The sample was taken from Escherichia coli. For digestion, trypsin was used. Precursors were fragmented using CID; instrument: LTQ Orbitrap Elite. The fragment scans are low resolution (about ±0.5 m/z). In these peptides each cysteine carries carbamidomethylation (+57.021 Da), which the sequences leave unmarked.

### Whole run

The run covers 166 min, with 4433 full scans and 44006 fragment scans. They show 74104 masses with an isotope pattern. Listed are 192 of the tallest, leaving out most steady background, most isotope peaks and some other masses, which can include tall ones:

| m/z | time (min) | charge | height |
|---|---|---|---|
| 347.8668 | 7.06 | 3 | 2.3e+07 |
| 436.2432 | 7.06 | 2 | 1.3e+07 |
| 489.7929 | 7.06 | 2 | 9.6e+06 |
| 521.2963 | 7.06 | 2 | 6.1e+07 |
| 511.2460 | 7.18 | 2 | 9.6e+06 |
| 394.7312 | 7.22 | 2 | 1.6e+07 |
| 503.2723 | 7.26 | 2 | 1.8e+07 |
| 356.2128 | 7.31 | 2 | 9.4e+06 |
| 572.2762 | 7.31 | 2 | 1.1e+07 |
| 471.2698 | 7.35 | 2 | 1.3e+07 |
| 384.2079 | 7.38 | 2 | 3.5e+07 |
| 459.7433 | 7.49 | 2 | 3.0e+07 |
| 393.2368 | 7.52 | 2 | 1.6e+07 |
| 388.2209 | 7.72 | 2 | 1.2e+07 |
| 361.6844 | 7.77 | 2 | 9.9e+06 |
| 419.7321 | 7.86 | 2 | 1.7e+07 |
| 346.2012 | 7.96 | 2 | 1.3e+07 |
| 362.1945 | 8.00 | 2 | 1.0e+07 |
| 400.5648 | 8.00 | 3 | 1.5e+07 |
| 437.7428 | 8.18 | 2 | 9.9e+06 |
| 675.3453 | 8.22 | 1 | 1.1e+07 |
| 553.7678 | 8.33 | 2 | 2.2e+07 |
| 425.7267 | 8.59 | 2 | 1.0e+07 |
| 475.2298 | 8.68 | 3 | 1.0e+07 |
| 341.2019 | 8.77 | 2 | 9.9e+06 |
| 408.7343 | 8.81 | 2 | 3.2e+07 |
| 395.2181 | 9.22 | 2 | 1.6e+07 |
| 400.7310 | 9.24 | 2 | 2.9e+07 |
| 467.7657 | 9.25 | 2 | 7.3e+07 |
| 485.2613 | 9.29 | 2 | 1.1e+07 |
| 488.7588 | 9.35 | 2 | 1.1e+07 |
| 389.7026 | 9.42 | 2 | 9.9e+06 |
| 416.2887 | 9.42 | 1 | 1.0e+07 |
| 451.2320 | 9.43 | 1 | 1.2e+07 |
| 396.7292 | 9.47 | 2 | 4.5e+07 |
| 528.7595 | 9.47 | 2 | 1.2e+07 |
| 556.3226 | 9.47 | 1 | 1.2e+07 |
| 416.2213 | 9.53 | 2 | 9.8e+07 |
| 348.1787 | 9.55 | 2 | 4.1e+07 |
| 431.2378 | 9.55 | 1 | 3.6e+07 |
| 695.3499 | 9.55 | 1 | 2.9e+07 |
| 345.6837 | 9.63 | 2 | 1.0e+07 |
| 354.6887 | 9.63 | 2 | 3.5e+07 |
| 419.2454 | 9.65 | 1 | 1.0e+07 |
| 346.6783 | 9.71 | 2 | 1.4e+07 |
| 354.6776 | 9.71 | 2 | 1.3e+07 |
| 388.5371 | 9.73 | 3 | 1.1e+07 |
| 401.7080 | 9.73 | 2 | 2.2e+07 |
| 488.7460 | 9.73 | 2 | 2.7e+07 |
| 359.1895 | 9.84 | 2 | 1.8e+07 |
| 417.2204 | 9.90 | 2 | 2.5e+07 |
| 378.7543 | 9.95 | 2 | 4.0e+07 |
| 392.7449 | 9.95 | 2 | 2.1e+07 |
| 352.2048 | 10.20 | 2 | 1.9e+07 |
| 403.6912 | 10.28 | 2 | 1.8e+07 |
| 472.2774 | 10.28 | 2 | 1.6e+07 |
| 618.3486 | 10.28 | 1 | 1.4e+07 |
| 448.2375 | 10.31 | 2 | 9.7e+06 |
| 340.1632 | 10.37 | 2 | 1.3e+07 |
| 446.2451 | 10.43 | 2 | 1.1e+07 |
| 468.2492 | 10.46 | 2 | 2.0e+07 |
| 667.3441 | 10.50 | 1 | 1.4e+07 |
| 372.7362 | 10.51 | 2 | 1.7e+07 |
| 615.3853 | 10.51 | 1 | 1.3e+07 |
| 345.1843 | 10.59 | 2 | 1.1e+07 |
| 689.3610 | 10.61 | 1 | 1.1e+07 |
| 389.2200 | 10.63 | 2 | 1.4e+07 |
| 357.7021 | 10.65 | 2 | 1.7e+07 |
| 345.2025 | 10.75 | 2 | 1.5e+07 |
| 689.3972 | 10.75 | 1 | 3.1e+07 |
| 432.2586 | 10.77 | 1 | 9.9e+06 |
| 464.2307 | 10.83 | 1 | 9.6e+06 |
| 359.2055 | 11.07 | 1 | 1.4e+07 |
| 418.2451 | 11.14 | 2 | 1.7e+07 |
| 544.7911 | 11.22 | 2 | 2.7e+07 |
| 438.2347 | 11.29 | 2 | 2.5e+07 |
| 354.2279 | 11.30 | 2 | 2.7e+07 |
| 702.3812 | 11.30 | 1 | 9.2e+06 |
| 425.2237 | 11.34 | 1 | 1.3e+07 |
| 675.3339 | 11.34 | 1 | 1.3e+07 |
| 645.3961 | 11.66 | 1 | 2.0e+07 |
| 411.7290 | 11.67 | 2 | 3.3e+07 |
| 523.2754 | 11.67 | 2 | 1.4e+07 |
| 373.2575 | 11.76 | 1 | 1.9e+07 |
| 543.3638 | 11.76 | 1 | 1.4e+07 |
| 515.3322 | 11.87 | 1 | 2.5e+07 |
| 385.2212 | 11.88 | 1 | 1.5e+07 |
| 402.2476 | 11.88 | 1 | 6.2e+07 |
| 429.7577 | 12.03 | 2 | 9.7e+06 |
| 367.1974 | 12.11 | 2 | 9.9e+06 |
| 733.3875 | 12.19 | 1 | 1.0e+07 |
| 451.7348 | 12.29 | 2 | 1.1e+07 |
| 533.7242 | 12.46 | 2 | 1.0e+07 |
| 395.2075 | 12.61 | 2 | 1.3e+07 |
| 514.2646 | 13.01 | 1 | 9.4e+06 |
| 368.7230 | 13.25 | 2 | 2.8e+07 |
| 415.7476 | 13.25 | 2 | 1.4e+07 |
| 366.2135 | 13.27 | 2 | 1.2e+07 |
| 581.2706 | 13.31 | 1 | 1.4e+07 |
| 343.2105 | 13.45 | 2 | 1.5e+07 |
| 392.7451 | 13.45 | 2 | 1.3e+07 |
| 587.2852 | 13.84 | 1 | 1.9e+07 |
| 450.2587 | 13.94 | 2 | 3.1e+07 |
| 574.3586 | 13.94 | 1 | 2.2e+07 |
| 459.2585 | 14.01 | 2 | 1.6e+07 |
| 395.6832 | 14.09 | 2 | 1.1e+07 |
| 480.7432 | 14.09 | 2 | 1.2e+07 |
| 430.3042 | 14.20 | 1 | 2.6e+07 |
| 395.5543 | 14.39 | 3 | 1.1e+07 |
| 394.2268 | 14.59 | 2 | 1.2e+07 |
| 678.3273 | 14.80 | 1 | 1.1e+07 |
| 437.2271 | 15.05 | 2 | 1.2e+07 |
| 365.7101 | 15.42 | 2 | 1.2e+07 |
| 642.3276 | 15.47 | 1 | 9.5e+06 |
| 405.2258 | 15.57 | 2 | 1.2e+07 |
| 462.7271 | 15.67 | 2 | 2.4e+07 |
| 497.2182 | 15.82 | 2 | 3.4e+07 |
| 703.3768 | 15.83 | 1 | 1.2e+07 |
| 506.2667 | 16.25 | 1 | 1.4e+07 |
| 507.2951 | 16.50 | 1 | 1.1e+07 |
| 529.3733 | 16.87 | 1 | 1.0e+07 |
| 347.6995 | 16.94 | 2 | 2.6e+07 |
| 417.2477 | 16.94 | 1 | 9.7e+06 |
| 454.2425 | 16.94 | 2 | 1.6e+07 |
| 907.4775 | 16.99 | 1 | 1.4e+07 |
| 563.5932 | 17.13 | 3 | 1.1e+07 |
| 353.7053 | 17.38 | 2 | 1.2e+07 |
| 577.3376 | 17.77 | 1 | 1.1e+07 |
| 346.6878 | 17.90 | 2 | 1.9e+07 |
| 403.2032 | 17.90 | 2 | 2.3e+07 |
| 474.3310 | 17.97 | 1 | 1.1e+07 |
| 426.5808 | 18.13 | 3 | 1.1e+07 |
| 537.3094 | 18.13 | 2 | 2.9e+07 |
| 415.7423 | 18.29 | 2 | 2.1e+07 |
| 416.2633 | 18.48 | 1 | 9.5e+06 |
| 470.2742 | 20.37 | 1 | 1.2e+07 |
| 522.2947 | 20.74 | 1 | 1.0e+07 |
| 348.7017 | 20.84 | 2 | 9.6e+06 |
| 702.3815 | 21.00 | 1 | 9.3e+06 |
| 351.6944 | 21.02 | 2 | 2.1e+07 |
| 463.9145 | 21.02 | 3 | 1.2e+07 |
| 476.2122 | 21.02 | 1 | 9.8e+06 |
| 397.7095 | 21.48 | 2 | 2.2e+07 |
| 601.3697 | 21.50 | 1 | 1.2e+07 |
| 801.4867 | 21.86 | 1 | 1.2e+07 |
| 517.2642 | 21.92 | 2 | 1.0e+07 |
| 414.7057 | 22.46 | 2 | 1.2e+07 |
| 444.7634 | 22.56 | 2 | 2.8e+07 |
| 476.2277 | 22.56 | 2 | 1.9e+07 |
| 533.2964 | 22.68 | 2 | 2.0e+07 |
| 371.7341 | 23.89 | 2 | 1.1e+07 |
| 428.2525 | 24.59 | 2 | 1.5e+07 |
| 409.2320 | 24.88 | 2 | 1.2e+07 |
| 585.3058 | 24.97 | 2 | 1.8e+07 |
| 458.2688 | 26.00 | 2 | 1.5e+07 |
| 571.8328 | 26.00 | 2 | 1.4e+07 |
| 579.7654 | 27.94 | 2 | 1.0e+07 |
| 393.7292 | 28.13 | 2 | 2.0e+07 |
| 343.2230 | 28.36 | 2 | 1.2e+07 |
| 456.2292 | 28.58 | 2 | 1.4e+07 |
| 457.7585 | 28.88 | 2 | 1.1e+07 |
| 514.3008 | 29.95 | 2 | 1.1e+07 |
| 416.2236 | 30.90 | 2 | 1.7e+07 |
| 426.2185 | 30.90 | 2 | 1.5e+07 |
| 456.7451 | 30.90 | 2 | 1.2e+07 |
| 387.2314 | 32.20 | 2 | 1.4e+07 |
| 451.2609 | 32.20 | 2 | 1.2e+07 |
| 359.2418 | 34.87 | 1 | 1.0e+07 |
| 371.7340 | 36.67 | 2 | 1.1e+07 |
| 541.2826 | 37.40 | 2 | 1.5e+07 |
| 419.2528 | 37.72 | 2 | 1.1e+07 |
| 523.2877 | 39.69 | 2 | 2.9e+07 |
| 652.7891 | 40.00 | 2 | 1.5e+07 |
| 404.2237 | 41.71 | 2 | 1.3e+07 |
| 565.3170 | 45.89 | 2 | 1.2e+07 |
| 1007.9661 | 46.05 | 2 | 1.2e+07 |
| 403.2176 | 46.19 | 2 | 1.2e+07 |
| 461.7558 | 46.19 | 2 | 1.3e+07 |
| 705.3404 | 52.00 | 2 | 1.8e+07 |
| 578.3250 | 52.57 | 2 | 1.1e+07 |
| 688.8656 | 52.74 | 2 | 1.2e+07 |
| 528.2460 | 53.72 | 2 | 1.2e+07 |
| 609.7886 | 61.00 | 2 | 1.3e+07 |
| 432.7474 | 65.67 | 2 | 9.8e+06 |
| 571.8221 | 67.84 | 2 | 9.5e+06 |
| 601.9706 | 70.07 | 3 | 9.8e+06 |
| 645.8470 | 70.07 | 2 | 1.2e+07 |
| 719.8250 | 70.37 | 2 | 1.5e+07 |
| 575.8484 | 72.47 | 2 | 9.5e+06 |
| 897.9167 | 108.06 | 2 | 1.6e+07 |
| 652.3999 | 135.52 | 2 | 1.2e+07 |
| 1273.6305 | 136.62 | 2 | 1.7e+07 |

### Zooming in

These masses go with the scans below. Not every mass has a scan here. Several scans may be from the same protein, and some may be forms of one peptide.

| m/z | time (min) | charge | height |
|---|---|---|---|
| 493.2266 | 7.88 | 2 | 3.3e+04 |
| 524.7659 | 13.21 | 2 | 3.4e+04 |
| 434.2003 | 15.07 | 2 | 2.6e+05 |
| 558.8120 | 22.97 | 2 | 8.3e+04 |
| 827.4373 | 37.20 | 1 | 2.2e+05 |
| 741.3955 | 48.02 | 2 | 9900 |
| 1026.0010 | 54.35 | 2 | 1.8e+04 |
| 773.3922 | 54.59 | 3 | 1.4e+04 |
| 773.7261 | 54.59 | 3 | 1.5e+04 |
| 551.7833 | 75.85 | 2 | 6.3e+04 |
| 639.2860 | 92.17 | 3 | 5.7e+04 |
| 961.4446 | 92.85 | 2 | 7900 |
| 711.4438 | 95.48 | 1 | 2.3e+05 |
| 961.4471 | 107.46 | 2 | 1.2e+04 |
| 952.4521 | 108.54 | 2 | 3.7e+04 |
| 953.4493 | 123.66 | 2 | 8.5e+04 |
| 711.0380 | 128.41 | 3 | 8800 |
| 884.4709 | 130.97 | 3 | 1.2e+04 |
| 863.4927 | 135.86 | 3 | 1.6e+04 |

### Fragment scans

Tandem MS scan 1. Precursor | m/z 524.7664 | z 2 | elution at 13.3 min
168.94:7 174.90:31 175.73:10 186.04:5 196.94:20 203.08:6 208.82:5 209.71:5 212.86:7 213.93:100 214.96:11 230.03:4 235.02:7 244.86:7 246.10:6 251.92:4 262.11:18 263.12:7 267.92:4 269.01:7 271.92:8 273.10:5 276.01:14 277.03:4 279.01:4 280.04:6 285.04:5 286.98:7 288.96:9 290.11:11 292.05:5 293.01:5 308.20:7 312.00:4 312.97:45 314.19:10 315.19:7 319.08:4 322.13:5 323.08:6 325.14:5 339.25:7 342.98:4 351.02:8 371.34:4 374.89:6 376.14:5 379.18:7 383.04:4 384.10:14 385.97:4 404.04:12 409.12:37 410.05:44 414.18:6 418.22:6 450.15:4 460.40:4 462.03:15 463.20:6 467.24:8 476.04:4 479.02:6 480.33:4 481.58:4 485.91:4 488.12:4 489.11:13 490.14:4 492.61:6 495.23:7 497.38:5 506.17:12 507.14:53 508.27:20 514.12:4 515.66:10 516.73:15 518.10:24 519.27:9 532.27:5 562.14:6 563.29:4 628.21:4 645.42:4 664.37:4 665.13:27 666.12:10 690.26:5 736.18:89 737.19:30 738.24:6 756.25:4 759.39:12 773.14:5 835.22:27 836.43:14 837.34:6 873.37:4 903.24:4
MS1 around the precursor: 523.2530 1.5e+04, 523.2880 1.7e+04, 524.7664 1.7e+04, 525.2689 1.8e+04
Assignment: VNVAM(+15.99)NQTR (confidence 99%)
Source protein: Fe(3+) dicitrate transport ATP-binding protein FecE (fecE, P15031)
Peak assignments: 174.90 y1 | 186.04 a2 | 196.94 b2-NH3 | 213.93 b2 | 276.01 y2 | 285.04 a3 | 312.97 b3 | 384.10 b4 | 404.04 y3 | 514.12 b5-NH3 | 515.66 parent-H2O++ | 518.10 y4 | 519.27 y4 13C | 665.13 y5 | 666.12 y5 13C | 736.18 y6 | 737.19 y6 13C | 756.25 b7-NH3 | 773.14 b7 | 835.22 y7

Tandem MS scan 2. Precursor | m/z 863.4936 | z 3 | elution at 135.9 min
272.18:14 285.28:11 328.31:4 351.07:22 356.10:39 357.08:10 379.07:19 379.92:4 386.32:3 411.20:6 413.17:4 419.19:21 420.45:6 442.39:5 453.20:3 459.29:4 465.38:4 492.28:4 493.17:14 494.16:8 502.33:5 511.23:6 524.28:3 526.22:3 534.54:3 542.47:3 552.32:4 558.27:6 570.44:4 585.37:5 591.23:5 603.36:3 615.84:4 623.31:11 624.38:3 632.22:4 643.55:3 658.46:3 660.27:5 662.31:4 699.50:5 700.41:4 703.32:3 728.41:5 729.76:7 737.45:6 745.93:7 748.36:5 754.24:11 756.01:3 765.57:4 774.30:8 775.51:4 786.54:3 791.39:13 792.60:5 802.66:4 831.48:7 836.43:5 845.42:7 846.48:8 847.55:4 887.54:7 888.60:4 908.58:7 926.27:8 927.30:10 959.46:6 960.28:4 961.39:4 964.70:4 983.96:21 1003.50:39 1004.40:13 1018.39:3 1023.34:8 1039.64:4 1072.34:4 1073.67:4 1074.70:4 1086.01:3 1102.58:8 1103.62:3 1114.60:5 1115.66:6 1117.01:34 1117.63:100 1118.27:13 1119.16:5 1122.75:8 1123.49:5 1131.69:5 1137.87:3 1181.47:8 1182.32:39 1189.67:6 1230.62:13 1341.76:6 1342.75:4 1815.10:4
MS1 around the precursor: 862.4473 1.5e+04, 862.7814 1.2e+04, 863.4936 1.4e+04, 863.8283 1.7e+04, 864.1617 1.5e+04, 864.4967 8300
Assignment: IIEPAVNPALIGAVKVPDGTVDPFR (confidence 99%)
Source protein: Anaerobic glycerol-3-phosphate dehydrogenase subunit A (glpA, P0A9C1)
Peak assignments: 356.10 b3 | 357.08 b3 13C | 419.19 y3 | 453.20 b4 | 524.28 b5 | 615.84 y11++ | 623.31 b6 | 624.38 b6 13C | 737.45 b7 | 774.30 y7-NH3 | 791.39 y7 | 887.54 b9-H2O | 888.60 b9-H2O 13C | 983.96 y19++ | 1003.50 y9 | 1004.40 y9 13C | 1102.58 y10 | 1114.60 b11-NH3 | 1117.01 y22++ | 1131.69 b11 | 1230.62 y11 | 1341.76 b14-NH3 | 1342.75 b14-NH3 13C

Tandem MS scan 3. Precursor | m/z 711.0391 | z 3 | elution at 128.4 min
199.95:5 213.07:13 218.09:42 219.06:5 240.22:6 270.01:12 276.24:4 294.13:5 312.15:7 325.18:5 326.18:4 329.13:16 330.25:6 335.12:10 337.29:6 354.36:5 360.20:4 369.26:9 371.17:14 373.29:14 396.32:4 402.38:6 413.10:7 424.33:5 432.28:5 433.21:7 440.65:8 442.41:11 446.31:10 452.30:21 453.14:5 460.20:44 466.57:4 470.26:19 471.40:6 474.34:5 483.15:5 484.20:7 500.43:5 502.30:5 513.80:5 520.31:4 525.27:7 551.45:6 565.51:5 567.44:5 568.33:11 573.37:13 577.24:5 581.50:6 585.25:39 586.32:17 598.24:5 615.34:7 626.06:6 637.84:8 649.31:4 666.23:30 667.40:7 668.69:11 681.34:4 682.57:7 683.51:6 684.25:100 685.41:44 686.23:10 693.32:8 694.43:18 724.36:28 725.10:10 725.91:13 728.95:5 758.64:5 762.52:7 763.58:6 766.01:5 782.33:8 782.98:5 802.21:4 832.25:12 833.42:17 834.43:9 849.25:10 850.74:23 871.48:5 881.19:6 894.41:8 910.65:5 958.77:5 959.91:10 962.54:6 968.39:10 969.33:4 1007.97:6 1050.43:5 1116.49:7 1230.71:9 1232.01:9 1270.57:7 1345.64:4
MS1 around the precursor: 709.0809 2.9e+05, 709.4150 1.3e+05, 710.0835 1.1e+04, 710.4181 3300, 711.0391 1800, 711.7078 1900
Assignment: VPDGTVDPFRLTAANMLDAK (confidence 99%)
Source protein: Anaerobic glycerol-3-phosphate dehydrogenase subunit A (glpA, P0A9C1)
Peak assignments: 218.09 y2 | 294.13 b3-H2O | 312.15 b3 | 369.26 b4 | 446.31 y4 | 452.30 b5-H2O | 453.14 b5-H2O 13C | 470.26 b5 | 471.40 b5 13C | 577.24 y5 | 666.23 b7-H2O | 667.40 b7-H2O 13C | 684.25 b7 | 724.36 y13++ | 782.33 y14++ | 833.42 y8 | 834.43 y8 13C | 968.39 y18++

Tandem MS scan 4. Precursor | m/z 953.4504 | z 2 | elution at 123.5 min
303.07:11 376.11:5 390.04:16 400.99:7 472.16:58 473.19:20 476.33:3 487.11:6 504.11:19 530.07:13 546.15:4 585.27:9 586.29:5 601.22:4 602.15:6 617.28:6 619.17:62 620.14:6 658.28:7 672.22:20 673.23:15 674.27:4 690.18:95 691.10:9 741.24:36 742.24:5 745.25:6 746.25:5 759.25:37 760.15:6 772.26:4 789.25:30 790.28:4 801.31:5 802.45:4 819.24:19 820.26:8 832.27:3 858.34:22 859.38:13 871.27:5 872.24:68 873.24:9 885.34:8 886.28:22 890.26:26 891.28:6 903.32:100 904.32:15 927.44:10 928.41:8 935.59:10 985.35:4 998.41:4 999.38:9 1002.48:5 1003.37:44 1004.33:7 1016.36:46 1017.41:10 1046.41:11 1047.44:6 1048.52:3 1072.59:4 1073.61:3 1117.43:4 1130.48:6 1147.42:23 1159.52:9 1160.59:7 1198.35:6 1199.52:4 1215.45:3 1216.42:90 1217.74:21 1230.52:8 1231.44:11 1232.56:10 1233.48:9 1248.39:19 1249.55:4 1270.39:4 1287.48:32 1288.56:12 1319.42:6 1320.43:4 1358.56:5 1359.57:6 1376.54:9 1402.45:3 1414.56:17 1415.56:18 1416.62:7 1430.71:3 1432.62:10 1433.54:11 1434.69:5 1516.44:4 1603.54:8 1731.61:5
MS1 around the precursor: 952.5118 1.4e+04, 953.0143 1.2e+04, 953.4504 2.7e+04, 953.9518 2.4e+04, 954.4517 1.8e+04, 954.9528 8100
Assignment: (+27.99)-MIQEQTMLNVADNSGAR (confidence 90%)
Source protein: Large ribosomal subunit protein uL14 (rplN, P0ADY5)
Peak assignments: 303.07 y3 | 390.04 y4 | 400.99 b3 | 487.11 y5-NH3 | 504.11 y5 | 530.07 b4 | 601.22 y6-H2O | 602.15 y6-NH3 | 619.17 y6 | 620.14 y6 13C | 658.28 b5 | 672.22 y7-H2O | 690.18 y7 | 691.10 y7 13C | 741.24 b6-H2O | 759.25 b6 | 760.15 b6 13C | 772.26 y8-NH3 | 789.25 y8 | 790.28 y8 13C | 872.24 b7-H2O | 885.34 y9-H2O | 886.28 y9-NH3 | 890.26 b7 | 891.28 b7 13C | 903.32 y9 | 904.32 y9 13C | 985.35 b8-H2O | 998.41 y10-H2O | 999.38 y10-NH3 | 1003.37 b8 | 1004.33 b8 13C | 1016.36 y10 | 1017.41 y10 13C | 1117.43 b9 | 1130.48 y11-NH3 | 1147.42 y11 | 1198.35 b10-H2O | 1216.42 b10 | 1230.52 y12-H2O | 1231.44 y12-NH3 | 1232.56 y12-NH3 13C | 1248.39 y12 | 1249.55 y12 13C | 1270.39 b11-NH3 | 1287.48 b11 | 1288.56 b11 13C | 1358.56 y13-H2O | 1359.57 y13-NH3 | 1376.54 y13 | 1402.45 b12 | 1516.44 b13 | 1603.54 b14 | 1731.61 b16

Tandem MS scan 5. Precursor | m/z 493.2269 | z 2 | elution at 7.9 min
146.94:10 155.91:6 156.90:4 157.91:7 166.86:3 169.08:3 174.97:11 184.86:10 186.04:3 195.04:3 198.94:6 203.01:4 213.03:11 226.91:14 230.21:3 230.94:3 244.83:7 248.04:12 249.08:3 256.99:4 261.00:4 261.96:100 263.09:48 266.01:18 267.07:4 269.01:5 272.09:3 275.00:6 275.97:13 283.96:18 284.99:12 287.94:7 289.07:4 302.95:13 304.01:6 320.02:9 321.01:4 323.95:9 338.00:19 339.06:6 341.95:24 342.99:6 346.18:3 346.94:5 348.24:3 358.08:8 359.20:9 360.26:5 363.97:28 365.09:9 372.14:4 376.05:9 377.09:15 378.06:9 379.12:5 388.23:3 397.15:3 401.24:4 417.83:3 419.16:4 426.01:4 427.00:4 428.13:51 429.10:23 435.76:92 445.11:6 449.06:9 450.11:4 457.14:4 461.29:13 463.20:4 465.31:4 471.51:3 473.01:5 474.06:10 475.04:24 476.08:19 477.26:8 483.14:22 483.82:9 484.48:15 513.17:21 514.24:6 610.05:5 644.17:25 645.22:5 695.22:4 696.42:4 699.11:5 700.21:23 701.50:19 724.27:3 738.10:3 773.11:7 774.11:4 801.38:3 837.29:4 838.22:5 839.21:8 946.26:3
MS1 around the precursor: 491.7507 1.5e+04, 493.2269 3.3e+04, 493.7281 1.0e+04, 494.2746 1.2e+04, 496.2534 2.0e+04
Assignment: DPEMHQTK (confidence 99%)
Source protein: Transposase InsH for insertion sequence element IS5A (insH1, P0CE49) (or a close relative)
Peak assignments: 146.94 y1 | 184.86 a2 | 195.04 b2-H2O | 213.03 b2 | 248.04 y2 | 323.95 b3-H2O | 341.95 b3 | 358.08 y3-H2O | 376.05 y3 | 435.76 y7++ | 473.01 b4 | 513.17 y4 | 514.24 y4 13C | 610.05 b5 | 644.17 y5 | 645.22 y5 13C | 738.10 b6 | 839.21 b7

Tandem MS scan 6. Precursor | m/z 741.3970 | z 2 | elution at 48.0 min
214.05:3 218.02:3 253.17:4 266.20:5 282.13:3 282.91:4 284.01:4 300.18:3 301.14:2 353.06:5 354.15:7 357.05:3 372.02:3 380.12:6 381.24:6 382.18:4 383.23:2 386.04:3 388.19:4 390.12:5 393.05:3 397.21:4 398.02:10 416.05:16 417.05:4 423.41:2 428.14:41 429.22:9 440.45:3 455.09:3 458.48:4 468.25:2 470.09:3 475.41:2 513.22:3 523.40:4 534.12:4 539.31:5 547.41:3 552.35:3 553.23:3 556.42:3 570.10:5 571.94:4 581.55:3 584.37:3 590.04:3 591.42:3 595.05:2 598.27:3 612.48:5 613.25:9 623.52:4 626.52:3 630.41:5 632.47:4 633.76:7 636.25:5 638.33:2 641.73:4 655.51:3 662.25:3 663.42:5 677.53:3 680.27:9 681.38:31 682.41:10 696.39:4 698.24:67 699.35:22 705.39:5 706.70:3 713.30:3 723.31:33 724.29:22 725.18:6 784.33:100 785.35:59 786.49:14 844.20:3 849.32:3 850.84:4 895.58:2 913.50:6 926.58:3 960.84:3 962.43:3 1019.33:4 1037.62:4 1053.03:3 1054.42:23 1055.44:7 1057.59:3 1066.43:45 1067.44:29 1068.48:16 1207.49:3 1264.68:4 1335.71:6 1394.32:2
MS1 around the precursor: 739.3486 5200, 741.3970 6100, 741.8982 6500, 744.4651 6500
Assignment: VTTNPGQPMQPIAK (confidence 99%)
Source protein: DNA repair protein RecN (recN, P05824)
Peak assignments: 218.02 y2 | 388.19 a4 | 398.02 b4-H2O | 416.05 b4 | 417.05 b4 13C | 428.14 y4 | 429.22 y4 13C | 513.22 b5 | 539.31 y5-NH3 | 570.10 b6 | 680.27 b7-H2O | 698.24 b7 | 699.35 b7 13C | 784.33 y7 | 785.35 y7 13C | 1054.42 b10 | 1055.44 b10 13C | 1066.43 y10 | 1067.44 y10 13C | 1335.71 b13

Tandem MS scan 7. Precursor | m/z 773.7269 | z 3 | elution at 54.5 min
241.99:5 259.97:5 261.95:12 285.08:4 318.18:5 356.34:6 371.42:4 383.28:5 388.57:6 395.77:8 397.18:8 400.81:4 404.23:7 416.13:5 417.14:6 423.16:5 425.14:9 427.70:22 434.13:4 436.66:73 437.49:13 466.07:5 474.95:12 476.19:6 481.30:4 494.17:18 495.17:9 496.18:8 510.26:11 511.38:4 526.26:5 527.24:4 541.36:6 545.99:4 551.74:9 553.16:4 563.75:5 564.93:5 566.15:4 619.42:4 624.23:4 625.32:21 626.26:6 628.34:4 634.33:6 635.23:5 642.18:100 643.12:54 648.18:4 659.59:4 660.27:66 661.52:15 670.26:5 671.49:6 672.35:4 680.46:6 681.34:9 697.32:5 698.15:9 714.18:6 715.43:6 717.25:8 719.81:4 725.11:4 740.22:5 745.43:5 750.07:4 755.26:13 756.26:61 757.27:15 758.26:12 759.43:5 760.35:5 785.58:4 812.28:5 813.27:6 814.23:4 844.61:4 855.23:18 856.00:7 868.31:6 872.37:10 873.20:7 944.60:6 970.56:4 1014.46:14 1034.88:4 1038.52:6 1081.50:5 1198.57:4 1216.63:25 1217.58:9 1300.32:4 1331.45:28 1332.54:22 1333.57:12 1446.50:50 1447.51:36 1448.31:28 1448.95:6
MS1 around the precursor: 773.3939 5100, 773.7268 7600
Assignment: AYSGVRPLVASDDDPSGRNVSR selected as M+1 (confidence 99%)
Source protein: Anaerobic glycerol-3-phosphate dehydrogenase subunit A (glpA, P0A9C1)
Peak assignments: 261.95 y2 | 436.66 y8++ | 494.17 y9++ | 551.74 y10++ or b11++ | 670.26 y6-H2O | 714.18 b7-NH3 | 855.23 y8-NH3 | 872.37 y8 | 873.20 y8 13C | 1014.46 b10 | 1331.45 b13 | 1332.54 b13 13C | 1446.50 b14 | 1447.51 b14 13C

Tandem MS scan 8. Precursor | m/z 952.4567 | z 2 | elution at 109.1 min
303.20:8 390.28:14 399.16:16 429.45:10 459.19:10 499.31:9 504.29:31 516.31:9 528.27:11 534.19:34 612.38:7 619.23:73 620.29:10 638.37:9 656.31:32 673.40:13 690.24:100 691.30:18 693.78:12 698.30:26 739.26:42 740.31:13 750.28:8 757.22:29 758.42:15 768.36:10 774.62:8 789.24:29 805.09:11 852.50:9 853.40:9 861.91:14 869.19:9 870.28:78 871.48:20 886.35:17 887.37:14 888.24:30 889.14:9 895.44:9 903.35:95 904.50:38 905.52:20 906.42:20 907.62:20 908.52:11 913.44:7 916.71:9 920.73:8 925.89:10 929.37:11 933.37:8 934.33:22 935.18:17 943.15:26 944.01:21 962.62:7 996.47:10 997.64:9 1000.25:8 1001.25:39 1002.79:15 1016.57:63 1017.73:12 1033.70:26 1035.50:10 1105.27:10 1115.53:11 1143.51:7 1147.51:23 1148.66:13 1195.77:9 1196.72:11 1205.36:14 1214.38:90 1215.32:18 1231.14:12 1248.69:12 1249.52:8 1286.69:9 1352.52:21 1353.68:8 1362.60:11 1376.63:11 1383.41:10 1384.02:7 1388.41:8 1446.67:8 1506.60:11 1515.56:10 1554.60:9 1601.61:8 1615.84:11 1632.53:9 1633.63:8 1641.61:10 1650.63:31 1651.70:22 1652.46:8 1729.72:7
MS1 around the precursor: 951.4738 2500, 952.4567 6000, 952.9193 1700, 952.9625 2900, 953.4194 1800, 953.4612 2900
Against scan 4, this peptide measures about 1.99 Da lighter. The peaks in common include scan 4's y6, y7, y8, y9, y10, y11, y12 and y13.
Assignment: (+26.02)-MIQEQTMLNVADNSGAR (confidence 90%)
Source protein: Large ribosomal subunit protein uL14 (rplN, P0ADY5)
Peak assignments: 303.20 y3 | 390.28 y4 | 399.16 b3 | 504.29 y5 | 528.27 b4 | 619.23 y6 | 620.29 y6 13C | 638.37 b5-H2O | 656.31 b5 | 690.24 y7 | 691.30 y7 13C | 739.26 b6-H2O | 757.22 b6 | 758.42 b6 13C | 789.24 y8 | 870.28 b7-H2O | 886.35 y9-NH3 | 888.24 b7 | 889.14 b7 13C | 903.35 y9 | 904.50 y9 13C | 1001.25 b8 | 1016.57 y10 | 1017.73 y10 13C | 1115.53 b9 | 1147.51 y11 | 1148.66 y11 13C | 1214.38 b10 | 1215.32 b10 13C | 1248.69 y12 | 1249.52 y12 13C | 1376.63 y13 | 1601.61 b14 | 1641.61 b15-NH3

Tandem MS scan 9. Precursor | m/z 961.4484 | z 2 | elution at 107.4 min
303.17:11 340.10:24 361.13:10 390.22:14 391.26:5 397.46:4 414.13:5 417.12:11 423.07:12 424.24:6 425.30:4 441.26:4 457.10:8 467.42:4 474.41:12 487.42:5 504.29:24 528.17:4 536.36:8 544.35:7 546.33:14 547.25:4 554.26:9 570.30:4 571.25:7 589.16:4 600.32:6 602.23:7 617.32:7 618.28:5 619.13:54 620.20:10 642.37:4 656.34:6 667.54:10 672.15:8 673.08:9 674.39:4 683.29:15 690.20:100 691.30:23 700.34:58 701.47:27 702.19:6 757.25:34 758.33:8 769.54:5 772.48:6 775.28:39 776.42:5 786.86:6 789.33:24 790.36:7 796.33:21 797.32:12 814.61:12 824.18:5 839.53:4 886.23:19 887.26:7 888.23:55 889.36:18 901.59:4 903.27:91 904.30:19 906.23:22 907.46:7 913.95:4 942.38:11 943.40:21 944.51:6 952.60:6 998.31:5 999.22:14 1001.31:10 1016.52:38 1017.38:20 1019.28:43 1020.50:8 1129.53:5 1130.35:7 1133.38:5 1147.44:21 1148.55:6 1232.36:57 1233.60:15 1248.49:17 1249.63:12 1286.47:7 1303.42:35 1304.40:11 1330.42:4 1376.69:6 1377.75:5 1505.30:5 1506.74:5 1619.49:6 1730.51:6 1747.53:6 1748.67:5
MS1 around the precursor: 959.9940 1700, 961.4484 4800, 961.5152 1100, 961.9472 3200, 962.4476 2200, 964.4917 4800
Against scan 4, the neutral mass is about 16.00 Da heavier. Recurring here: scan 4's y6, y7, y8, y9, y10, y11, y12 and y13. Moved by the same mass: scan 4's b3 to 417.12, b4 to 546.33, b6 to 775.28, b7 to 906.23, b8 to 1019.28.
Assignment: (+27.99)-M(+15.99)IQEQTMLNVADNSGAR (confidence 80%)
Source protein: Large ribosomal subunit protein uL14 (rplN, P0ADY5), if the peptide is right
Peak assignments: 303.17 y3 | 390.22 y4 | 417.12 b3 | 504.29 y5 | 528.17 b4-H2O | 546.33 b4 | 547.25 b4 13C | 602.23 y6-NH3 | 619.13 y6 | 620.20 y6 13C | 656.34 b5-H2O | 672.15 y7-H2O | 673.08 y7-NH3 | 690.20 y7 | 691.30 y7 13C | 757.25 b6-H2O | 775.28 b6 | 776.42 b6 13C | 789.33 y8 | 790.36 y8 13C | 886.23 y9-NH3 | 887.26 y9-NH3 13C | 888.23 b7-H2O | 903.27 y9 | 904.30 y9 13C | 906.23 b7 | 998.31 y10-H2O | 1001.31 b8-H2O | 1016.52 y10 | 1017.38 y10 13C | 1019.28 b8 | 1129.53 y11-H2O | 1130.35 y11-NH3 | 1133.38 b9 | 1147.44 y11 | 1148.55 y11 13C | 1232.36 b10 | 1248.49 y12 | 1249.63 y12 13C | 1286.47 b11-NH3 | 1303.42 b11 | 1304.40 b11 13C | 1376.69 y13 | 1377.75 y13 13C | 1619.49 b14 | 1730.51 b16-NH3 | 1747.53 b16 | 1748.67 b16 13C

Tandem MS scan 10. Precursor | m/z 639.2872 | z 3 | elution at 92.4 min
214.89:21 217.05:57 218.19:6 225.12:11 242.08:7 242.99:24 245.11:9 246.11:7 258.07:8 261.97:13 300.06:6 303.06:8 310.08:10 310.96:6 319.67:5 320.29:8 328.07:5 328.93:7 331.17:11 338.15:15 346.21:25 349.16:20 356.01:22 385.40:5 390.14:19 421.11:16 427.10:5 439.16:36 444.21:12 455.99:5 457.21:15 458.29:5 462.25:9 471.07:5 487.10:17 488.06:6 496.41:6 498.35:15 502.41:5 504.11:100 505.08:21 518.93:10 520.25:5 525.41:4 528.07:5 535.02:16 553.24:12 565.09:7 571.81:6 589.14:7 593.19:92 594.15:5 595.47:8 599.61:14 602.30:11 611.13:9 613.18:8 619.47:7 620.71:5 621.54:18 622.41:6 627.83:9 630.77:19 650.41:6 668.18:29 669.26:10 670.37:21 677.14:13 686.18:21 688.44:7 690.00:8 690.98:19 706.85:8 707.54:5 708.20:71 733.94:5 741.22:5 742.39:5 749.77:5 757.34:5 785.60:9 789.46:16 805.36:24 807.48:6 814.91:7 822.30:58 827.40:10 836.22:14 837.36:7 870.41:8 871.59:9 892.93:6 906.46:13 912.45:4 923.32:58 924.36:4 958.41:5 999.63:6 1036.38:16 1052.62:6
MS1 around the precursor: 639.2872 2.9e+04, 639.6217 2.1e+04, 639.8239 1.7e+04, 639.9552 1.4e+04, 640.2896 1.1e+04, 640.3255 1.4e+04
Assignment: unknown

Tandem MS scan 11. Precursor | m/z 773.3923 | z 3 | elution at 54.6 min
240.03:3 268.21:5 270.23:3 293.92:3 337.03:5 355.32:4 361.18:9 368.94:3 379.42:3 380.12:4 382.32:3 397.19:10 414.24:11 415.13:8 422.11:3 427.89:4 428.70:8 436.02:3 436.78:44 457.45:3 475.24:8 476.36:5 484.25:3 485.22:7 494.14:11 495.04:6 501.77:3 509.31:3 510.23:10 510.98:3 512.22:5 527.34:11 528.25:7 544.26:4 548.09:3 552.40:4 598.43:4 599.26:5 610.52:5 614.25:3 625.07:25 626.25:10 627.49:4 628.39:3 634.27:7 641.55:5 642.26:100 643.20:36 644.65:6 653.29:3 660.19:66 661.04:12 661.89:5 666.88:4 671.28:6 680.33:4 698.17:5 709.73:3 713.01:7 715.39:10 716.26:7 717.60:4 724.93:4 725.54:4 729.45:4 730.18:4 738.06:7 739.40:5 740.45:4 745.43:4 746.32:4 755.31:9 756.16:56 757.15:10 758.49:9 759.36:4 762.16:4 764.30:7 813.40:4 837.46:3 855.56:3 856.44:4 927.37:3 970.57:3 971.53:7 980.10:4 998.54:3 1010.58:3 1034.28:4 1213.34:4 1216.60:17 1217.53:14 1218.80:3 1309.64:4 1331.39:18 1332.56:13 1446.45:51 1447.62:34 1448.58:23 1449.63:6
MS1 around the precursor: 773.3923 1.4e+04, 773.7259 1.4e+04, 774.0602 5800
Assignment: AYSGVRPLVASDDDPSGRNVSR (confidence 99%)
Source protein: Anaerobic glycerol-3-phosphate dehydrogenase subunit A (glpA, P0A9C1)
Peak assignments: 361.18 y3 | 436.78 y8++ | 475.24 y4 | 494.14 y9++ | 634.27 b6 | 671.28 y6-NH3 | 1216.60 b12

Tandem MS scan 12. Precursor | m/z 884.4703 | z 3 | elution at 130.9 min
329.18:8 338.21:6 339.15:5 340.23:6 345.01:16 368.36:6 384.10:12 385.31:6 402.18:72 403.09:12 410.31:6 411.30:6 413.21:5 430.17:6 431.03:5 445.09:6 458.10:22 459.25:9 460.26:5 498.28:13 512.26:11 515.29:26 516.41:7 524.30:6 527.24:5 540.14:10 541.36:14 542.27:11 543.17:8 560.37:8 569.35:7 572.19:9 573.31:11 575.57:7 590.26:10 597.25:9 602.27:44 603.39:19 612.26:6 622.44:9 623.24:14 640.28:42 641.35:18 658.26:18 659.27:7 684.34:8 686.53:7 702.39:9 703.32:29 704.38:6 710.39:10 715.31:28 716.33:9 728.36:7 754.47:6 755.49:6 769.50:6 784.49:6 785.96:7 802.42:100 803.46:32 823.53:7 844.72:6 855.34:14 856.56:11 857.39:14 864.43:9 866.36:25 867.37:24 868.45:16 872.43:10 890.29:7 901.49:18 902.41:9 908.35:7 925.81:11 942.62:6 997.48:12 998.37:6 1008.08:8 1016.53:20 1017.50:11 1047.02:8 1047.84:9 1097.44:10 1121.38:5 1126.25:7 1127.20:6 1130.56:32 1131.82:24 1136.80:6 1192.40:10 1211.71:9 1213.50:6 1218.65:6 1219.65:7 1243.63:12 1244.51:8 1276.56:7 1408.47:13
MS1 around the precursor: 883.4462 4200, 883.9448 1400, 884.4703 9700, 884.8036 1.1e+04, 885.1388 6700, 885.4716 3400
Assignment: TENLTVSYGTDKVLNDVSLSLPTGK (confidence 99%)
Source protein: Fe(3+) dicitrate transport ATP-binding protein FecE (fecE, P15031)
Peak assignments: 345.01 b3 | 402.18 y4 | 403.09 y4 13C | 430.17 a4 | 458.10 b4 | 459.25 b4 13C | 498.28 y5-NH3 | 515.29 y5 | 516.41 y5 13C | 602.27 y6 | 603.39 y6 13C | 622.44 y12++ | 640.28 b6-H2O | 641.35 b6-H2O 13C | 658.26 b6 | 659.27 b6 13C | 715.31 y7 | 716.33 y7 13C | 728.36 b7-NH3 | 802.42 y8 | 803.46 y8 13C | 872.43 y17++ | 890.29 b8-H2O | 901.49 y9 | 902.41 y9 13C | 908.35 b8 | 997.48 y19++ | 1016.53 y10 | 1017.50 y10 13C | 1047.02 y20++ | 1097.44 y21++ | 1130.56 y11 | 1243.63 y12 | 1244.51 y12 13C

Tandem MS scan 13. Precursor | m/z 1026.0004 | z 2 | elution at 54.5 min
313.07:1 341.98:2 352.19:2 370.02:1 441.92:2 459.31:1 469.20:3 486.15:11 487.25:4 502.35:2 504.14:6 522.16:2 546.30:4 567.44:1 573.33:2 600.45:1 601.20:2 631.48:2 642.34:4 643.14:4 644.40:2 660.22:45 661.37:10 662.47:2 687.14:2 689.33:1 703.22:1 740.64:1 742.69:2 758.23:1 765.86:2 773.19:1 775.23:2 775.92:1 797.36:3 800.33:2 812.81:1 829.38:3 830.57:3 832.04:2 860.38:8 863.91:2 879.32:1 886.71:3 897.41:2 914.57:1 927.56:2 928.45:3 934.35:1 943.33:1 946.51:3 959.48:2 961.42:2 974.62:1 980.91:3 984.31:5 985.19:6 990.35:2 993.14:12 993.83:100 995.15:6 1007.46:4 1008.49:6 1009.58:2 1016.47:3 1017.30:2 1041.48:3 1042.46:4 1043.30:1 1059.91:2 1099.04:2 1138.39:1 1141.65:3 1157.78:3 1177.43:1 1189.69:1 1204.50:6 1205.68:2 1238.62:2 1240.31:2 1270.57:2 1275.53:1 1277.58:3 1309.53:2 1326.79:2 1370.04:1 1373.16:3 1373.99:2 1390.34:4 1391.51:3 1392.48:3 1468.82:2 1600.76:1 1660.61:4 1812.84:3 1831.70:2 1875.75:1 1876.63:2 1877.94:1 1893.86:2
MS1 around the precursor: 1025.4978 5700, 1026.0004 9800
Assignment: MIQEQTM(+15.99)LNVADNSGARR selected as M+1 (confidence 60%); else M(+15.99)IQEQTMLNVADNSGARR selected as M+1 (confidence 35%)
Source protein: Large ribosomal subunit protein uL14 (rplN, P0ADY5)
Peak assignments (top candidate): 546.30 y5 | 642.34 y6-H2O | 643.14 y6-NH3 | 660.22 y6 | 661.37 y6 13C | 829.38 y8-NH3 | 860.38 b7-H2O | 927.56 y9-H2O | 928.45 y9-NH3 | 1016.47 parent-H2O++ | 1041.48 y10-H2O | 1042.46 y10-NH3 | 1043.30 y10-NH3 13C | 1204.50 b10 | 1205.68 b10 13C | 1660.61 y15-NH3

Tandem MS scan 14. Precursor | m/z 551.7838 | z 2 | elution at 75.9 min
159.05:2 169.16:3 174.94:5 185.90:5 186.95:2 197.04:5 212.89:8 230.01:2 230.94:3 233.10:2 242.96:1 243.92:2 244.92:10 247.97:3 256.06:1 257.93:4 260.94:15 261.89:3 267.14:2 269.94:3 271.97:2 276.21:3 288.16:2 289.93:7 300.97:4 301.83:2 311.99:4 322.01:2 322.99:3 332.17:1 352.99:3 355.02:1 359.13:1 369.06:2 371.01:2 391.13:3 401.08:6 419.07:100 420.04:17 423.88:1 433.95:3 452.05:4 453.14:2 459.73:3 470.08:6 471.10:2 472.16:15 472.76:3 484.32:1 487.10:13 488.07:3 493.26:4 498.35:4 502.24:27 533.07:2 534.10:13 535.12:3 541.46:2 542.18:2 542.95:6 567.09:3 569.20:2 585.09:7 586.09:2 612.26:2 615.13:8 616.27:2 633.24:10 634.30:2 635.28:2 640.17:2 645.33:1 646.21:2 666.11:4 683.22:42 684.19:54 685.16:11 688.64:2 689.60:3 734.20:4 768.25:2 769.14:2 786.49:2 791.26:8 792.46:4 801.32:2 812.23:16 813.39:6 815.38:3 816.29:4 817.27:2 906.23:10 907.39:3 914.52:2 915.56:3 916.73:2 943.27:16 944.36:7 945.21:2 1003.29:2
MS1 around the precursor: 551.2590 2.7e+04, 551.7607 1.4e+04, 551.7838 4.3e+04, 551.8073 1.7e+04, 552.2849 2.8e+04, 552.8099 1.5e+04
Compared with scan 3, this peptide measures about 1028.54 Da lighter. Recurring here: scan 3's b3, b5 and b7.
Assignment: VPDGTVDPFR (confidence 99%)
Source protein: Anaerobic glycerol-3-phosphate dehydrogenase subunit A (glpA, P0A9C1)
Peak assignments: 174.94 y1 | 197.04 b2 | 311.99 b3 | 322.01 y2 | 401.08 y3-H2O | 419.07 y3 | 420.04 y3 13C | 452.05 b5-H2O | 470.08 b5 | 471.10 b5 13C | 502.24 y9++ | 534.10 y4 | 535.12 y4 13C | 615.13 y5-H2O | 633.24 y5 | 634.30 y5 13C | 666.11 b7-H2O | 684.19 b7 | 685.16 b7 13C | 734.20 y6 | 791.26 y7 | 792.46 y7 13C | 906.23 y8 | 907.39 y8 13C | 1003.29 y9

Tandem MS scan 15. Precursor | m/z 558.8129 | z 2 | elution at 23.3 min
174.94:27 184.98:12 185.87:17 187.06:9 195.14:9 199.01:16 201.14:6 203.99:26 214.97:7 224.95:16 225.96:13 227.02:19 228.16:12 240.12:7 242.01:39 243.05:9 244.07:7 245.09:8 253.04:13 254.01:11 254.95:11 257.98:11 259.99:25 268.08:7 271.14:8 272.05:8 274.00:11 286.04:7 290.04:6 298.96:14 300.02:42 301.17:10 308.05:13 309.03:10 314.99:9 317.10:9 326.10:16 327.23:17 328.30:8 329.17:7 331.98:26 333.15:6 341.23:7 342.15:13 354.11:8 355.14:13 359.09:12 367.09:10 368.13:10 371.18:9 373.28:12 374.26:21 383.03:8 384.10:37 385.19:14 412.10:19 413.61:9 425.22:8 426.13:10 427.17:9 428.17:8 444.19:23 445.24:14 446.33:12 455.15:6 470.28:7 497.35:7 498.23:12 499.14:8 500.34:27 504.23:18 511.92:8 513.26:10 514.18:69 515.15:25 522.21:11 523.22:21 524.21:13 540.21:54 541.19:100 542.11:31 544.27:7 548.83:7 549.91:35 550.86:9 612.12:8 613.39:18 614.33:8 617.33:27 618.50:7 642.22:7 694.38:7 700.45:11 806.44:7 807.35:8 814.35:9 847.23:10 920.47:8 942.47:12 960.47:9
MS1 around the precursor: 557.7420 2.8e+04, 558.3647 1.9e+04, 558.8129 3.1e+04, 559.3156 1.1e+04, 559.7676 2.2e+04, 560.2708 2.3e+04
Assignment: RLTELSGGQR (confidence 99%)
Source protein: Fe(3+) dicitrate transport ATP-binding protein FecE (fecE, P15031)
Peak assignments: 342.15 y3-H2O | 354.11 b3-NH3 | 371.18 b3 | 500.34 b4 | 504.23 y5 | 549.91 parent-H2O++ | 613.39 b5 | 614.33 b5 13C | 617.33 y6 | 618.50 y6 13C | 700.45 b6 | 814.35 b8 | 942.47 b9 | 960.47 y9

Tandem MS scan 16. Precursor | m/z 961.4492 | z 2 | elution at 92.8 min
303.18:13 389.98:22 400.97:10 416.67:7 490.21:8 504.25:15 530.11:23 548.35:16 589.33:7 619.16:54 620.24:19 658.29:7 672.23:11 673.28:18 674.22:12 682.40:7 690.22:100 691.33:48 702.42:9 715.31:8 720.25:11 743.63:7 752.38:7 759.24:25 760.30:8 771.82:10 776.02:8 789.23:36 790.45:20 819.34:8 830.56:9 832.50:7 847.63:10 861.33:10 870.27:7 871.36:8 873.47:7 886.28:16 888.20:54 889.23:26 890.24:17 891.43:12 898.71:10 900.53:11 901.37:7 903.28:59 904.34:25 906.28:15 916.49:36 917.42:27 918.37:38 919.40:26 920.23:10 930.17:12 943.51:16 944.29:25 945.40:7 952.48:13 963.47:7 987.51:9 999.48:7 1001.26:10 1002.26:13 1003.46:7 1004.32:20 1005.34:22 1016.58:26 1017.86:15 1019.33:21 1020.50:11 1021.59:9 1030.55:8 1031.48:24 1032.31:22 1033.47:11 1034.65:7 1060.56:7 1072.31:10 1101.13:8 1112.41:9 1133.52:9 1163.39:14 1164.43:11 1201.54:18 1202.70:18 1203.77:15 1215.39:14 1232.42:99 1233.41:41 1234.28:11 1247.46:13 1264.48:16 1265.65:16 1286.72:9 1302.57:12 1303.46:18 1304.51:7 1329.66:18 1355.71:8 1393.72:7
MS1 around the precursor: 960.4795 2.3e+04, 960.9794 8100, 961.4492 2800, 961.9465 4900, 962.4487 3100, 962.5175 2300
Compared with scan 4, the neutral mass is about 16.00 Da heavier. Recurring here: scan 4's b6, y3, y4, y5, y6, y7, y8 and y9. Moved by the same mass: that scan's b7 to 906.28, b8 to 1019.33, b9 to 1133.52, b10 to 1232.42, b11 to 1303.46.
Assignment: (+27.99)-MIQEQTM(+15.99)LNVADNSGAR (confidence 85%)
Source protein: Large ribosomal subunit protein uL14 (rplN, P0ADY5)
Peak assignments: 303.18 y3 | 389.98 y4 | 400.97 b3 | 504.25 y5 | 530.11 b4 | 619.16 y6 | 620.24 y6 13C | 658.29 b5 | 672.23 y7-H2O | 690.22 y7 | 691.33 y7 13C | 752.38 y14-H2O++ | 759.24 b6 | 760.30 b6 13C | 789.23 y8 | 886.28 y9-NH3 | 888.20 b7-H2O | 903.28 y9 | 904.34 y9 13C | 906.28 b7 | 952.48 parent-H2O++ | 999.48 y10-NH3 | 1001.26 b8-H2O | 1019.33 b8 | 1020.50 b8 13C | 1133.52 b9 | 1163.39 y11 | 1164.43 y11 13C | 1215.39 b10-NH3 | 1232.42 b10 | 1233.41 b10 13C | 1247.46 y12-NH3 | 1264.48 y12 | 1265.65 y12 13C | 1303.46 b11 | 1304.51 b11 13C

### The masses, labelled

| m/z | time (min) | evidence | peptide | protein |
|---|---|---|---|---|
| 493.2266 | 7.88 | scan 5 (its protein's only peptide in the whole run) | DPEMHQTK | insH1 (or a close relative) (rests on one peptide) |
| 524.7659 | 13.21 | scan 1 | VNVAM(+15.99)NQTR | fecE |
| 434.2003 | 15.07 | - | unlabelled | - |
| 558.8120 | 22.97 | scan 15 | RLTELSGGQR | fecE |
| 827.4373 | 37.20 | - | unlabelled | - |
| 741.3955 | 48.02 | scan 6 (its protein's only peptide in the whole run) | VTTNPGQPMQPIAK | recN (rests on one peptide) |
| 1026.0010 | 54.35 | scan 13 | MIQEQTM(+15.99)LNVADNSGARR selected as M+1 (site uncertain) | rplN |
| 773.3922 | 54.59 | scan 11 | AYSGVRPLVASDDDPSGRNVSR | glpA |
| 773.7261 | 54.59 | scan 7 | AYSGVRPLVASDDDPSGRNVSR selected as M+1 | glpA |
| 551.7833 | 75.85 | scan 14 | VPDGTVDPFR | glpA |
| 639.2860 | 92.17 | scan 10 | unlabelled | - |
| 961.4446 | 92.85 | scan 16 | (+27.99)-MIQEQTM(+15.99)LNVADNSGAR | rplN |
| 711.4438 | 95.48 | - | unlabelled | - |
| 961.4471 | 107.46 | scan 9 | (+27.99)-M(+15.99)IQEQTMLNVADNSGAR (uncertain) | rplN, if the peptide is right |
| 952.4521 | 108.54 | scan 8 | (+26.02)-MIQEQTMLNVADNSGAR | rplN |
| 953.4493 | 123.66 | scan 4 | (+27.99)-MIQEQTMLNVADNSGAR | rplN |
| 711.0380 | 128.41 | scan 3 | VPDGTVDPFRLTAANMLDAK | glpA |
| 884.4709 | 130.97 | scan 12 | TENLTVSYGTDKVLNDVSLSLPTGK | fecE |
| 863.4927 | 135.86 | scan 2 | IIEPAVNPALIGAVKVPDGTVDPFR | glpA |

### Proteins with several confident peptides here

- Scans 1, 12 and 15: 3 peptides of Fe(3+) dicitrate transport ATP-binding protein FecE (fecE, P15031). These scans cover residues 5-29, 119-127 and 135-144 of its 255 residues.
- Scans 2, 3, 7, 11 and 14: 4 peptides of Anaerobic glycerol-3-phosphate dehydrogenase subunit A (glpA, P0A9C1). These scans cover residues 128-162 and 310-331 of its 542 residues.
- Scans 4, 8, 13 and 16: 2 peptides of Large ribosomal subunit protein uL14 (rplN, P0ADY5). These scans cover residues 1-18 of its 123 residues. Scan 9 may belong here too.